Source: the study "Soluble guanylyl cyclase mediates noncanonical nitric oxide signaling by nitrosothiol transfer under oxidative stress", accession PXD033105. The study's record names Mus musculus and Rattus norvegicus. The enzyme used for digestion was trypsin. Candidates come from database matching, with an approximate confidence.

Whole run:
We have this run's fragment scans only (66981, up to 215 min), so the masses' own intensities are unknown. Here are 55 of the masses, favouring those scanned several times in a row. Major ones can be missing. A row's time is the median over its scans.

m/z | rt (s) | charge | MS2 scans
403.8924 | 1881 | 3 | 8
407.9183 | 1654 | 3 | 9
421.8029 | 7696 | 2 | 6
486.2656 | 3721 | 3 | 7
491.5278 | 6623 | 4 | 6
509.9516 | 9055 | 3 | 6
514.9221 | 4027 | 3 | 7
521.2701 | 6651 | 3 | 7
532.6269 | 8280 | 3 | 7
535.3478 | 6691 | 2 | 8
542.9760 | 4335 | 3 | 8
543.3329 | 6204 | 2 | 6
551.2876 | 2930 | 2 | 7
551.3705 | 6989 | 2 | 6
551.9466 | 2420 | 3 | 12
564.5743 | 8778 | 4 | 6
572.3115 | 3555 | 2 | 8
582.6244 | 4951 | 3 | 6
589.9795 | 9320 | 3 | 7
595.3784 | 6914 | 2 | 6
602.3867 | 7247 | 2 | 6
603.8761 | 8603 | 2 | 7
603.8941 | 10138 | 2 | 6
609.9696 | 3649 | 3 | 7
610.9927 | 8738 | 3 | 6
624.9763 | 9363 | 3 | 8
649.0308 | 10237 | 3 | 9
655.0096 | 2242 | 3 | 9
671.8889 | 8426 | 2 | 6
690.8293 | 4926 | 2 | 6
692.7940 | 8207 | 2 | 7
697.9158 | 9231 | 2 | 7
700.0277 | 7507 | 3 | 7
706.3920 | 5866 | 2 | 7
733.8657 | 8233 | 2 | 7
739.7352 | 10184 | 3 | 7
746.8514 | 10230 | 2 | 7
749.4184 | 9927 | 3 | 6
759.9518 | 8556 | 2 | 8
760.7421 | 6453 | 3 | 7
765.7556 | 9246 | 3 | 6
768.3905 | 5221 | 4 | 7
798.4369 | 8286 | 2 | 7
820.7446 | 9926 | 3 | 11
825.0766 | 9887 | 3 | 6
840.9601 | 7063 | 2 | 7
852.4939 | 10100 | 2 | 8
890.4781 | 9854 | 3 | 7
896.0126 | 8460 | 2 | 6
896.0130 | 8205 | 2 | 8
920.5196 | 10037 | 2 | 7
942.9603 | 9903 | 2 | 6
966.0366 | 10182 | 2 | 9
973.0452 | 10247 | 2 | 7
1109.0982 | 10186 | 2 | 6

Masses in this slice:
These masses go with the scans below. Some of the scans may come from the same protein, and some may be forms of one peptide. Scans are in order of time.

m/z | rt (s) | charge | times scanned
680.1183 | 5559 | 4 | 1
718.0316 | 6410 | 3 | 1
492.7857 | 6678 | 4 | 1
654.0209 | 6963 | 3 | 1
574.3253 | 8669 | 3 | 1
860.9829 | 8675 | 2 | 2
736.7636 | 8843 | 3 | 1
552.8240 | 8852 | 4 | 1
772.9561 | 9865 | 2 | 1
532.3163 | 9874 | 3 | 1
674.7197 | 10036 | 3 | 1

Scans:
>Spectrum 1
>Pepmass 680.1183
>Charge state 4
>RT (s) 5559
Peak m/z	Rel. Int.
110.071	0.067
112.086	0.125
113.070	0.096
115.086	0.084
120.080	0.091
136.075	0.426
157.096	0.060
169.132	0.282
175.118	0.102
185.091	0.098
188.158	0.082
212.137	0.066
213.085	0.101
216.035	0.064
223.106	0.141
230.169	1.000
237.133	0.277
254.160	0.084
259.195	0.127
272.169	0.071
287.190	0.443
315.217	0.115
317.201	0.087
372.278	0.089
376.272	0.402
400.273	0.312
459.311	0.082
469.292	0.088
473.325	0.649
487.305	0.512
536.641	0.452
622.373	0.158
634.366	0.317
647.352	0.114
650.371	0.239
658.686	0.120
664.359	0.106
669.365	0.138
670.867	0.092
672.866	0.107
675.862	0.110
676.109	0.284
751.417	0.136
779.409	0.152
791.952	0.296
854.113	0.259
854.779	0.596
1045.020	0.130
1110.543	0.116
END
Explained peaks: 376.272 [y(1) +K(tmt)] | 473.325 [y(2) +P] | 315.217 [y(3) 2+ +R] | 634.366 [y(10) 2+] | 536.641 [y(13) 3+ +SPR] | 287.190 [b(1) +(tmt)-G] | 400.273 [b(2) +L] | 487.305 [b(3) +S] | 650.371 [b(4) +Y] | 779.409 [b(5) +E] | 1110.543 [b(8) +TTE] | 1045.020 [b(18) 2+] | 469.292 [b(3)-H2O] | 259.195 [a(1)] | 372.278 [a(2)] | 459.311 [a(3)] | 622.373 [a(4)] | 751.417 [a(5)] | 675.862 [p-NH3 4+] | 157.096 [internal VG] | 185.091 [internal SP] | 254.160 [internal PR] | 112.086 [imm(R-NH3)] | 136.075 [imm(Y)] | 230.169 [intact tag] | 676.109 [p-NH3 4+ isotope]
First choice: (tmt)-GLSYETTESPRPVGQAADRPK(tmt) - high, 99%
From: Reticulon-1 (Rtn1, Q64548, Rattus norvegicus)

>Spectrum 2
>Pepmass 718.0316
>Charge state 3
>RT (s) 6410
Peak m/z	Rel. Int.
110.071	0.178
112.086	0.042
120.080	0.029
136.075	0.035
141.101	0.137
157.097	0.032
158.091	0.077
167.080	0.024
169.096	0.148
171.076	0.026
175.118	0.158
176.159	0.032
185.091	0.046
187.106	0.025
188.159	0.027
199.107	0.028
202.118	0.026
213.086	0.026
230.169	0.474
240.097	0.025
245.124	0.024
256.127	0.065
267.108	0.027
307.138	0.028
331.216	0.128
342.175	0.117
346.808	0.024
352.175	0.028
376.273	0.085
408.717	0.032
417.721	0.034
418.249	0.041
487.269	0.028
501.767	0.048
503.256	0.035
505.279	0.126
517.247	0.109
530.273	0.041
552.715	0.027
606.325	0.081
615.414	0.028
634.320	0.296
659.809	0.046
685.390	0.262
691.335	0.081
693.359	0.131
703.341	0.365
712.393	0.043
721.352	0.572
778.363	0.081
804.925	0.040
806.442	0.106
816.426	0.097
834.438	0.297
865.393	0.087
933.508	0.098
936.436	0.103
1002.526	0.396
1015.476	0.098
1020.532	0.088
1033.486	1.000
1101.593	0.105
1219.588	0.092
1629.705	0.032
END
Explained peaks: 175.118 [y(1) +R] | 503.256 [y(5)] | 691.335 [y(7) +TS] | 778.363 [y(8) +S] | 865.393 [y(9) +S] | 936.436 [y(10) +A] | 1033.486 [y(11) +P] | 517.247 [y(11) 2+] | 1219.588 [y(13) +SV] | 331.216 [b(1) +(tmt)-T] | 418.249 [b(2) +S] | 505.279 [b(3) +S] | 634.320 [b(4) +E] | 721.352 [b(5) +S] | 834.438 [b(6) +I] | 933.508 [b(7) +V] | 1020.532 [b(8) +S] | 158.091 [y(1)-NH3] | 245.124 [y(2)-NH3] | 342.175 [y(3)-NH3] | 1015.476 [y(11)-H2O] | 487.269 [b(3)-H2O] | 703.341 [b(5)-H2O] | 816.426 [b(6)-H2O] | 1002.526 [b(8)-H2O] | 1101.593 [b(9)-H2O] | 606.325 [a(4)] | 693.359 [a(5)] | 806.442 [a(6)] | 141.101 [internal PA-CO] | 157.097 [internal SP-CO] | 167.080 [internal SP-H2O] | 169.096 [internal PA] | 185.091 [internal SP] | 187.106 [internal VS] | 256.127 [internal PAS] | 112.086 [imm(R-NH3)] | 230.169 [intact tag]
First choice: (tmt)-TSSESIVSVPASSTSGSPSR - high, 99%
From: Actin-binding LIM protein 2 (Ablim2, Q6KC51, Rattus norvegicus)

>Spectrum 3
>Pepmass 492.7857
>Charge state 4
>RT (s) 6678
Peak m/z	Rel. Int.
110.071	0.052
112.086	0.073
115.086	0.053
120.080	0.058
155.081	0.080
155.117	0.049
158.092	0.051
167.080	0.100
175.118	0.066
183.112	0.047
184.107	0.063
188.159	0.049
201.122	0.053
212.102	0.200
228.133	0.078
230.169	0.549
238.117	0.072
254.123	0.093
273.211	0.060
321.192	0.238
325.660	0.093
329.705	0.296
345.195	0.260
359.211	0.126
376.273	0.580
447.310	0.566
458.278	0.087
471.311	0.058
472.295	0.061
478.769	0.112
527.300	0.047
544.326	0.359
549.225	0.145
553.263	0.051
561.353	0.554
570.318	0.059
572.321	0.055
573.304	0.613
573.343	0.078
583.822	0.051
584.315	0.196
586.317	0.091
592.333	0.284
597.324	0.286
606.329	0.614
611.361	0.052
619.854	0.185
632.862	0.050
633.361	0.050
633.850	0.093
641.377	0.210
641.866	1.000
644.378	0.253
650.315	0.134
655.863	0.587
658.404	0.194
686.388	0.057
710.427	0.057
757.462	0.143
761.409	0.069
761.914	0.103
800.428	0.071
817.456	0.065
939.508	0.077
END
Explained peaks: 376.273 [y(1) +K(tmt)] | 447.310 [y(2) +A] | 561.353 [y(3) +N] | 658.404 [y(4) +P] | 329.705 [y(4) 2+] | 641.866 [y(10) 2+] | 345.195 [b(1) +(tmt)-D] | 458.278 [b(2) +L] | 573.304 [b(3) +D] | 686.388 [b(4) +I] | 800.428 [b(5) +N] | 478.769 [b(6) 2+ +R] | 527.300 [b(7) 2+ +P] | 606.329 [b(9) 2+ +GT] | 655.863 [b(10) 2+ +V] | 761.409 [b(12) 2+ +PN] | 544.326 [y(3)-NH3] | 641.377 [y(4)-NH3] | 321.192 [y(4)-NH3 2+] | 632.862 [y(10)-H2O 2+] | 633.361 [y(10)-NH3 2+] | 939.508 [b(6)-NH3] | 597.324 [b(9)-H2O 2+] | 155.081 [internal PG] | 183.112 [internal TV-H2O] | 184.107 [internal PN-CO] | 201.122 [internal TV] | 212.102 [internal PN] | 228.133 [internal IN] | 112.086 [imm(R-NH3)] | 230.169 [intact tag] | 761.914 [b(12) 2+ isotope]
First choice: (tmt)-DLDINRPGTVPNAK(tmt) - high, 99%
From: Isoform 2 of Protein NDRG4 (Ndrg4, Q9Z2L9-2, Rattus norvegicus) (or a close relative)

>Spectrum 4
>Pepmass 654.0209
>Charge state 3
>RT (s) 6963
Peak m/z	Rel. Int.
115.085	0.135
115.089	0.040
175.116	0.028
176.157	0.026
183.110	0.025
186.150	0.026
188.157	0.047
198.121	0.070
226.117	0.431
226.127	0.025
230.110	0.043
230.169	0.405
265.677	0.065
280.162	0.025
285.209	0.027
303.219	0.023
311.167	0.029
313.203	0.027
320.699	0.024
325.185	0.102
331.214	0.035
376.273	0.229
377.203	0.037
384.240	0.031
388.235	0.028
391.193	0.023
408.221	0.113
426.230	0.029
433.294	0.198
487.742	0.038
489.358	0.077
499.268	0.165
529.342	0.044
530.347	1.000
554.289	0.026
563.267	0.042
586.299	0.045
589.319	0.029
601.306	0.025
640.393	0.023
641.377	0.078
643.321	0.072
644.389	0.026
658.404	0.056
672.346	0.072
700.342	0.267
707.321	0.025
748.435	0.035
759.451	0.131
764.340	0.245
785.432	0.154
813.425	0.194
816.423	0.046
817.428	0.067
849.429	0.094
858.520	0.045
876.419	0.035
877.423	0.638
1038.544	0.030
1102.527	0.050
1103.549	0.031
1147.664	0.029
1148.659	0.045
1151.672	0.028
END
Explained peaks: 376.273 [y(1) +K(tmt)] | 433.294 [y(2) +G] | 530.347 [y(3) +P] | 265.677 [y(3) 2+] | 658.404 [y(4) +Q] | 759.451 [y(5) +T] | 858.520 [y(6) +V] | 377.203 [b(1) +(tmt)-M(ox)] | 563.267 [b(3) +AD] | 707.321 [b(5) +SG] | 764.340 [b(6) +G] | 877.423 [b(7) +L] | 1102.527 [b(9) +PQ] | 640.393 [y(4)-H2O] | 641.377 [y(4)-NH3] | 384.240 [b(2)-CH4SO] | 499.268 [b(3)-CH4SO] | 586.299 [b(4)-CH4SO] | 643.321 [b(5)-CH4SO] | 700.342 [b(6)-CH4SO] | 813.425 [b(7)-CH4SO] | 849.429 [a(7)] | 198.121 [internal PQ-CO] | 226.117 [internal PQ] | 230.110 [internal TQ] | 325.185 [internal PQV] | 426.230 [internal PQVT] | 554.289 [internal PQVTQ] | 230.169 [intact tag]
First choice: (tmt)-M(ox)ADSGGLPQVTQPGK(tmt) - high, 99%
From: Isoform 2 of Protein NDRG4 (Ndrg4, Q9Z2L9-2, Rattus norvegicus) (or a close relative)

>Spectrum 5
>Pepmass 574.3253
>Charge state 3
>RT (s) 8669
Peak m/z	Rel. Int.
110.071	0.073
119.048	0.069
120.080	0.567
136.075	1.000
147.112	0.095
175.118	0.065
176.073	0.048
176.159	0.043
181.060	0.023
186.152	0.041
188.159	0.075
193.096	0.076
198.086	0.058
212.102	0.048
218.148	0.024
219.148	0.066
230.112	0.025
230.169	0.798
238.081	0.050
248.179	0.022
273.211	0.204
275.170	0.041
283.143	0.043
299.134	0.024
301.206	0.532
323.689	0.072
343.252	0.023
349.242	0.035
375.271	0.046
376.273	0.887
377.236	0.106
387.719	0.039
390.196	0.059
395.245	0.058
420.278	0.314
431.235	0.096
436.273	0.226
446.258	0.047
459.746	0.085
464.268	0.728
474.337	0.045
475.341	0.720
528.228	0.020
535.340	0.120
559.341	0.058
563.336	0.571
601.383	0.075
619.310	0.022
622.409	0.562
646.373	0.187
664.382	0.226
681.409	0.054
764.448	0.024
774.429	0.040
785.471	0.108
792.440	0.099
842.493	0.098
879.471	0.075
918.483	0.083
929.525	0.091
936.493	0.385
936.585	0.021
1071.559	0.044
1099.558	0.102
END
Explained peaks: 376.273 [y(1) +K(tmt)] | 475.341 [y(2) +V] | 622.409 [y(3) +F] | 785.471 [y(4) +Y] | 842.493 [y(5) +G] | 929.525 [y(6) +S] | 301.206 [b(1) +(tmt)-A] | 464.268 [b(2) +Y] | 563.336 [b(3) +V] | 664.382 [b(4) +T] | 792.440 [b(5) +Q] | 879.471 [b(6) +S] | 936.493 [b(7) +G] | 1099.558 [b(8) +Y] | 446.258 [b(2)-H2O] | 646.373 [b(4)-H2O] | 774.429 [b(5)-H2O] | 918.483 [b(7)-H2O] | 273.211 [a(1)] | 436.273 [a(2)] | 535.340 [a(3)] | 764.448 [a(5)] | 1071.559 [a(8)] | 212.102 [internal TQ-H2O] | 230.112 [internal TQ] | 120.080 [imm(F)] | 136.075 [imm(Y)] | 230.169 [intact tag]
First choice: (tmt)-AYVTQSGYFVK(tmt) - high, 99%
From: ADP-ribosylhydrolase ARH1 (Adprh, Q02589, Rattus norvegicus)

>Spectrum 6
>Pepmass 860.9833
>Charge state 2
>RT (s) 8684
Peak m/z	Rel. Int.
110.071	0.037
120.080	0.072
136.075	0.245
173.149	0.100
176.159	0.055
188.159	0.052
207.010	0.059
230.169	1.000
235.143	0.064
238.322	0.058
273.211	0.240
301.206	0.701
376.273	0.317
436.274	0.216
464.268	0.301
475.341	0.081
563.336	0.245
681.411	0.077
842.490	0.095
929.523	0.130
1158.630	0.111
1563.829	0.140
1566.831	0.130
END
Same neutral mass as scan 5, in a different charge state and at about the same time. The peaks in common include scan 5's b(1), b(2), b(3), y(1), y(2), y(5) and y(6).
Explained peaks: 376.273 [y(1) +K(tmt)] | 475.341 [y(2) +V] | 842.490 [y(5) +GYF] | 929.523 [y(6) +S] | 1158.630 [y(8) +TQ] | 301.206 [b(1) +(tmt)-A] | 464.268 [b(2) +Y] | 563.336 [b(3) +V] | 273.211 [a(1)] | 436.274 [a(2)] | 120.080 [imm(F)] | 136.075 [imm(Y)] | 230.169 [intact tag]
First choice: (tmt)-AYVTQSGYFVK(tmt) - high, 99%
From: ADP-ribosylhydrolase ARH1 (Adprh, Q02589, Rattus norvegicus)

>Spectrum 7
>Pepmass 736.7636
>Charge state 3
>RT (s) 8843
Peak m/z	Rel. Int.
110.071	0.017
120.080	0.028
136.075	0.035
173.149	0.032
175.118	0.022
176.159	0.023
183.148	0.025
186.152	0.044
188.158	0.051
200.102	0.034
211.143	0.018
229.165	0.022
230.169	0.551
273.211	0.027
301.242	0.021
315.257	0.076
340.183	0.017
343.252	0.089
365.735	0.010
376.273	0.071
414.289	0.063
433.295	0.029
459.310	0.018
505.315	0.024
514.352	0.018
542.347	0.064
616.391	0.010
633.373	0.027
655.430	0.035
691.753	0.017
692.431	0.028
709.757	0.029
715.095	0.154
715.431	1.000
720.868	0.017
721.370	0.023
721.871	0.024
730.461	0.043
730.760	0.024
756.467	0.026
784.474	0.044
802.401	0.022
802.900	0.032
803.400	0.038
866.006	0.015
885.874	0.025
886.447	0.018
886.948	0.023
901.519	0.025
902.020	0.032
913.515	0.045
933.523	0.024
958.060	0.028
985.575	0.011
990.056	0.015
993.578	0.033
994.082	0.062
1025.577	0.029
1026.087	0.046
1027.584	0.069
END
Explained peaks: 376.273 [y(1) +K(tmt)] | 933.523 [y(12) 2+] | 343.252 [b(1) +(tmt)-I] | 414.289 [b(2) +A] | 542.347 [b(3) +Q] | 655.430 [b(4) +L] | 784.474 [b(5) +E] | 913.515 [b(6) +E] | 692.431 [b(8) 2+ +IK(tmt)] | 756.467 [b(9) 2+ +Q] | 459.310 [y(2)-CH4SO] | 633.373 [y(4)-CH4SO] | 340.183 [y(4)-H2O 2+] | 901.519 [y(12)-CH4SO 2+] | 315.257 [a(1)] | 514.352 [a(3)] | 715.431 [p-CH4SO 3+] | 730.760 [p-H2O 3+] | 230.169 [intact tag] | 902.020 [y(12)-CH4SO 2+ isotope]
First choice: (tmt)-IAQLEEIK(tmt)QSSM(ox)K(tmt) - high, 99%
From: ATP synthase peripheral stalk subunit b, mitochondrial (Atp5pb, P19511, Rattus norvegicus)

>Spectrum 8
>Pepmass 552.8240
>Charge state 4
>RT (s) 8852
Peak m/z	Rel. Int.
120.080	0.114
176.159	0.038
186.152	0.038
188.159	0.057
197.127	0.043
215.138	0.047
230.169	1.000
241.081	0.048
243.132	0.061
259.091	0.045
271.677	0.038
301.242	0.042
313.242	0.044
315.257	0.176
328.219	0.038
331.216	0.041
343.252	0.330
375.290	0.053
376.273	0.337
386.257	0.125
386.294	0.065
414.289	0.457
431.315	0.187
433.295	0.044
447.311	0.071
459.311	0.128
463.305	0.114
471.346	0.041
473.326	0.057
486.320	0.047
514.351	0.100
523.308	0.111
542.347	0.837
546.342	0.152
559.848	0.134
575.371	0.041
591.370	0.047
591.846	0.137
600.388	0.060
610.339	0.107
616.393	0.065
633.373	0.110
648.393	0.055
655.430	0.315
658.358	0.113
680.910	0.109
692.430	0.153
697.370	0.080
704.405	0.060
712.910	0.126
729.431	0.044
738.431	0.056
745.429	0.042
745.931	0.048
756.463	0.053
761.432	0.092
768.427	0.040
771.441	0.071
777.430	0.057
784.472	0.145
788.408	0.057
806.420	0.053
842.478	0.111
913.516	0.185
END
Same neutral mass as scan 7, in a different charge state and at about the same time. Shared peaks include that scan's b(2), b(3), b(4), b(5), b(6), b(8) 2+, b(9) 2+ and y(1).
Explained peaks: 376.273 [y(1) +K(tmt)] | 523.308 [y(2) +M(ox)] | 610.339 [y(3) +S] | 697.370 [y(4) +S] | 591.846 [y(6) 2+ +K(tmt)Q] | 648.393 [y(7) 2+ +I] | 712.910 [y(8) 2+ +E] | 777.430 [y(9) 2+ +E] | 343.252 [b(1) +(tmt)-I] | 414.289 [b(2) +A] | 542.347 [b(3) +Q] | 655.430 [b(4) +L] | 784.472 [b(5) +E] | 913.516 [b(6) +E] | 692.430 [b(8) 2+ +IK(tmt)] | 756.463 [b(9) 2+ +Q] | 459.311 [y(2)-CH4SO] | 546.342 [y(3)-CH4SO] | 633.373 [y(4)-CH4SO] | 761.432 [y(5)-CH4SO] | 559.848 [y(6)-CH4SO 2+] | 616.393 [y(7)-CH4SO 2+] | 680.910 [y(8)-CH4SO 2+] | 745.429 [y(9)-CH4SO 2+] | 768.427 [y(9)-H2O 2+] | 315.257 [a(1)] | 386.294 [a(2)] | 514.351 [a(3)] | 215.138 [internal LE-CO] | 241.081 [internal EE-H2O] | 243.132 [internal LE] | 259.091 [internal EE] | 471.346 [internal IK(tmt)] | 486.320 [internal K(tmt)Q] | 600.388 [internal EIK(tmt)] | 729.431 [internal EEIK(tmt)] | 230.169 [intact tag] | 745.931 [y(9)-CH4SO 2+ isotope]
First choice: (tmt)-IAQLEEIK(tmt)QSSM(ox)K(tmt) - high, 99%
From: ATP synthase peripheral stalk subunit b, mitochondrial (Atp5pb, P19511, Rattus norvegicus)

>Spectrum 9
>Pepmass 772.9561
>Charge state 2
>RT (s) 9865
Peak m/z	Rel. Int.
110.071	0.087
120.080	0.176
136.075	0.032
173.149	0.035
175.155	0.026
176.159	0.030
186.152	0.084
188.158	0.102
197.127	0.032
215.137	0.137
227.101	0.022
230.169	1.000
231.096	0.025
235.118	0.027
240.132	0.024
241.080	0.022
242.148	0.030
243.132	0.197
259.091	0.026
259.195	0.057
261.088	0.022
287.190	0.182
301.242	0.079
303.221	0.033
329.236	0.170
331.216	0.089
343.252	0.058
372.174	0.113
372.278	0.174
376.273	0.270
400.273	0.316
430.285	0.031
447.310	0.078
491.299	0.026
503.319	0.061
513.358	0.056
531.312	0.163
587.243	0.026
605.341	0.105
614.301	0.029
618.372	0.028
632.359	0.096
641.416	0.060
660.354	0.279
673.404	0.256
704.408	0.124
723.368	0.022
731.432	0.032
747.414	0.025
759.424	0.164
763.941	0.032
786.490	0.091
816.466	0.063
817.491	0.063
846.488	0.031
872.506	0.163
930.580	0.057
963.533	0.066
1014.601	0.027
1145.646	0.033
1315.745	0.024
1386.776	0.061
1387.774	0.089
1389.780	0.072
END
Explained peaks: 376.273 [y(1) +K(tmt)] | 447.310 [y(2) +A] | 673.404 [y(4) +PE] | 786.490 [y(5) +L] | 1014.601 [y(7) +EV] | 1145.646 [y(8) +M] | 287.190 [b(1) +(tmt)-G] | 400.273 [b(2) +L] | 531.312 [b(3) +M] | 660.354 [b(4) +E] | 759.424 [b(5) +V] | 872.506 [b(6) +L] | 430.285 [y(2)-NH3] | 259.195 [a(1)] | 372.278 [a(2)] | 503.319 [a(3)] | 632.359 [a(4)] | 731.432 [a(5)] | 230.169 [intact tag]
First choice: (tmt)-GLMEVLPEAK(tmt) - high, 99%
From: ADP-ribosylhydrolase ARH1 (Adprh, Q02589, Rattus norvegicus)

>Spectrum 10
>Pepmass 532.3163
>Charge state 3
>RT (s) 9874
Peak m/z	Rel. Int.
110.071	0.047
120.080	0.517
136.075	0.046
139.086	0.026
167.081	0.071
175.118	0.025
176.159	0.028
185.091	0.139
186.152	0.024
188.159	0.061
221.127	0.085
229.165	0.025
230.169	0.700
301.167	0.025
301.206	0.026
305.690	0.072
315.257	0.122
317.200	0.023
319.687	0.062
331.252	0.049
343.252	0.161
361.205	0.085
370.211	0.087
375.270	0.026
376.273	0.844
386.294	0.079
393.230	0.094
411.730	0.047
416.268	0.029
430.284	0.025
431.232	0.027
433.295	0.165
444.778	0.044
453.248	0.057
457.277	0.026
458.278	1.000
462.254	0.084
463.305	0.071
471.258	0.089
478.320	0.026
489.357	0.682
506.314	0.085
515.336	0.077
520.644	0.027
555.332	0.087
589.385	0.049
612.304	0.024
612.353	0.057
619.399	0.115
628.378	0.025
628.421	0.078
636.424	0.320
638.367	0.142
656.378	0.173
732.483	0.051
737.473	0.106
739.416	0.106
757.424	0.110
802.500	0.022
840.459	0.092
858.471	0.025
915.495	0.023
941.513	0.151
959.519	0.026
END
Explained peaks: 376.273 [y(1) +K(tmt)] | 489.357 [y(2) +L] | 636.424 [y(3) +F] | 737.473 [y(4) +T] | 343.252 [b(1) +(tmt)-L] | 458.278 [b(2) +D] | 555.332 [b(3) +P] | 656.378 [b(4) +T] | 757.424 [b(5) +T] | 858.471 [b(6) +T] | 959.519 [b(7) +T] | 619.399 [y(3)-NH3] | 638.367 [b(4)-H2O] | 739.416 [b(5)-H2O] | 840.459 [b(6)-H2O] | 941.513 [b(7)-H2O] | 315.257 [a(1)] | 430.284 [a(2)] | 120.080 [imm(F)] | 230.169 [intact tag]
First choice: (tmt)-LDPTTTTFLK(tmt) - high, 99%
From: Isoform 2 of Protein NDRG4 (Ndrg4, Q9Z2L9-2, Rattus norvegicus) (or a close relative)

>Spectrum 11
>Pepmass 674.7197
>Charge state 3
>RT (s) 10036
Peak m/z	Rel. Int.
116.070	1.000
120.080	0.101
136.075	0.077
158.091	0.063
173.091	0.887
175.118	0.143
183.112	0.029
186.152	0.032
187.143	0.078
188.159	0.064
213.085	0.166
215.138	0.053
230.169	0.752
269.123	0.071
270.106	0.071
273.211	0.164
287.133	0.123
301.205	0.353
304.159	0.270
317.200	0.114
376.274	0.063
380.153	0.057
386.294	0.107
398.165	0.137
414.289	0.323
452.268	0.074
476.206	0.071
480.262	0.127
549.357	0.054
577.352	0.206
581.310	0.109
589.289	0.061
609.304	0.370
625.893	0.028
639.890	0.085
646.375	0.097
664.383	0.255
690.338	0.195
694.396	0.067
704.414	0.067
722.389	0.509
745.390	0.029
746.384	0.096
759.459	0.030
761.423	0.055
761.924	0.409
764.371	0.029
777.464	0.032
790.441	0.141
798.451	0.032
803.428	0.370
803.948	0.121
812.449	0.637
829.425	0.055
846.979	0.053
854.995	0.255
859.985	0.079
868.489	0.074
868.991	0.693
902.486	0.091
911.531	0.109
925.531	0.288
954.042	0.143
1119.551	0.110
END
Explained peaks: 116.070 [y(1) +P] | 173.091 [y(2) +G] | 301.205 [b(1) +(tmt)-A] | 414.289 [b(2) +L] | 577.352 [b(3) +Y] | 664.383 [b(4) +S] | 777.464 [b(5) +L] | 639.890 [b(8) 2+ +GSK(tmt)] | 704.414 [b(9) 2+ +E] | 761.924 [b(10) 2+ +D] | 812.449 [b(11) 2+ +T] | 868.991 [b(12) 2+ +I] | 925.531 [b(13) 2+ +L] | 954.042 [b(14) 2+ +G] | 646.375 [b(4)-H2O] | 759.459 [b(5)-H2O] | 859.985 [b(12)-H2O 2+] | 273.211 [a(1)] | 386.294 [a(2)] | 549.357 [a(3)] | 187.143 [internal TI-CO] | 215.138 [internal TI] | 136.075 [imm(Y)] | 230.169 [intact tag]
First choice: (tmt)-ALYSLGSK(tmt)EDTILGP - high, 99%
From: ADP-ribosylhydrolase ARH1 (Adprh, Q02589, Rattus norvegicus)

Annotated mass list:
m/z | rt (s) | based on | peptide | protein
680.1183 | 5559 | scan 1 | (tmt)-GLSYETTESPRPVGQAADRPK(tmt) | Rtn1
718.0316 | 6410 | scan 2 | (tmt)-TSSESIVSVPASSTSGSPSR | Ablim2
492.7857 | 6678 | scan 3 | (tmt)-DLDINRPGTVPNAK(tmt) | Ndrg4 (or a close relative)
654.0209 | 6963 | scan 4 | (tmt)-M(ox)ADSGGLPQVTQPGK(tmt) | Ndrg4 (or a close relative)
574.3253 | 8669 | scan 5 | (tmt)-AYVTQSGYFVK(tmt) | Adprh
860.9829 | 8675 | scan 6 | (tmt)-AYVTQSGYFVK(tmt) | Adprh
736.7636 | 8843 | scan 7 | (tmt)-IAQLEEIK(tmt)QSSM(ox)K(tmt) | Atp5pb
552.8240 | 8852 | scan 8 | (tmt)-IAQLEEIK(tmt)QSSM(ox)K(tmt) | Atp5pb
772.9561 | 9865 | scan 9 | (tmt)-GLMEVLPEAK(tmt) | Adprh
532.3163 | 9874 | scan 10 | (tmt)-LDPTTTTFLK(tmt) | Ndrg4 (or a close relative)
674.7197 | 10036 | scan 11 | (tmt)-ALYSLGSK(tmt)EDTILGP | Adprh

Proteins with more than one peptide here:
- Scans 3, 4 and 10: 3 peptides of Isoform 2 of Protein NDRG4 (Ndrg4, Q9Z2L9-2, Rattus norvegicus). These scans cover residues 242-255 and 282-306 of its 384 residues. Each could also come from a close relative.
- Scans 5, 6, 9 and 11: 3 peptides of ADP-ribosylhydrolase ARH1 (Adprh, Q02589, Rattus norvegicus). These scans cover residues 199-219 and 348-362 of its 362 residues.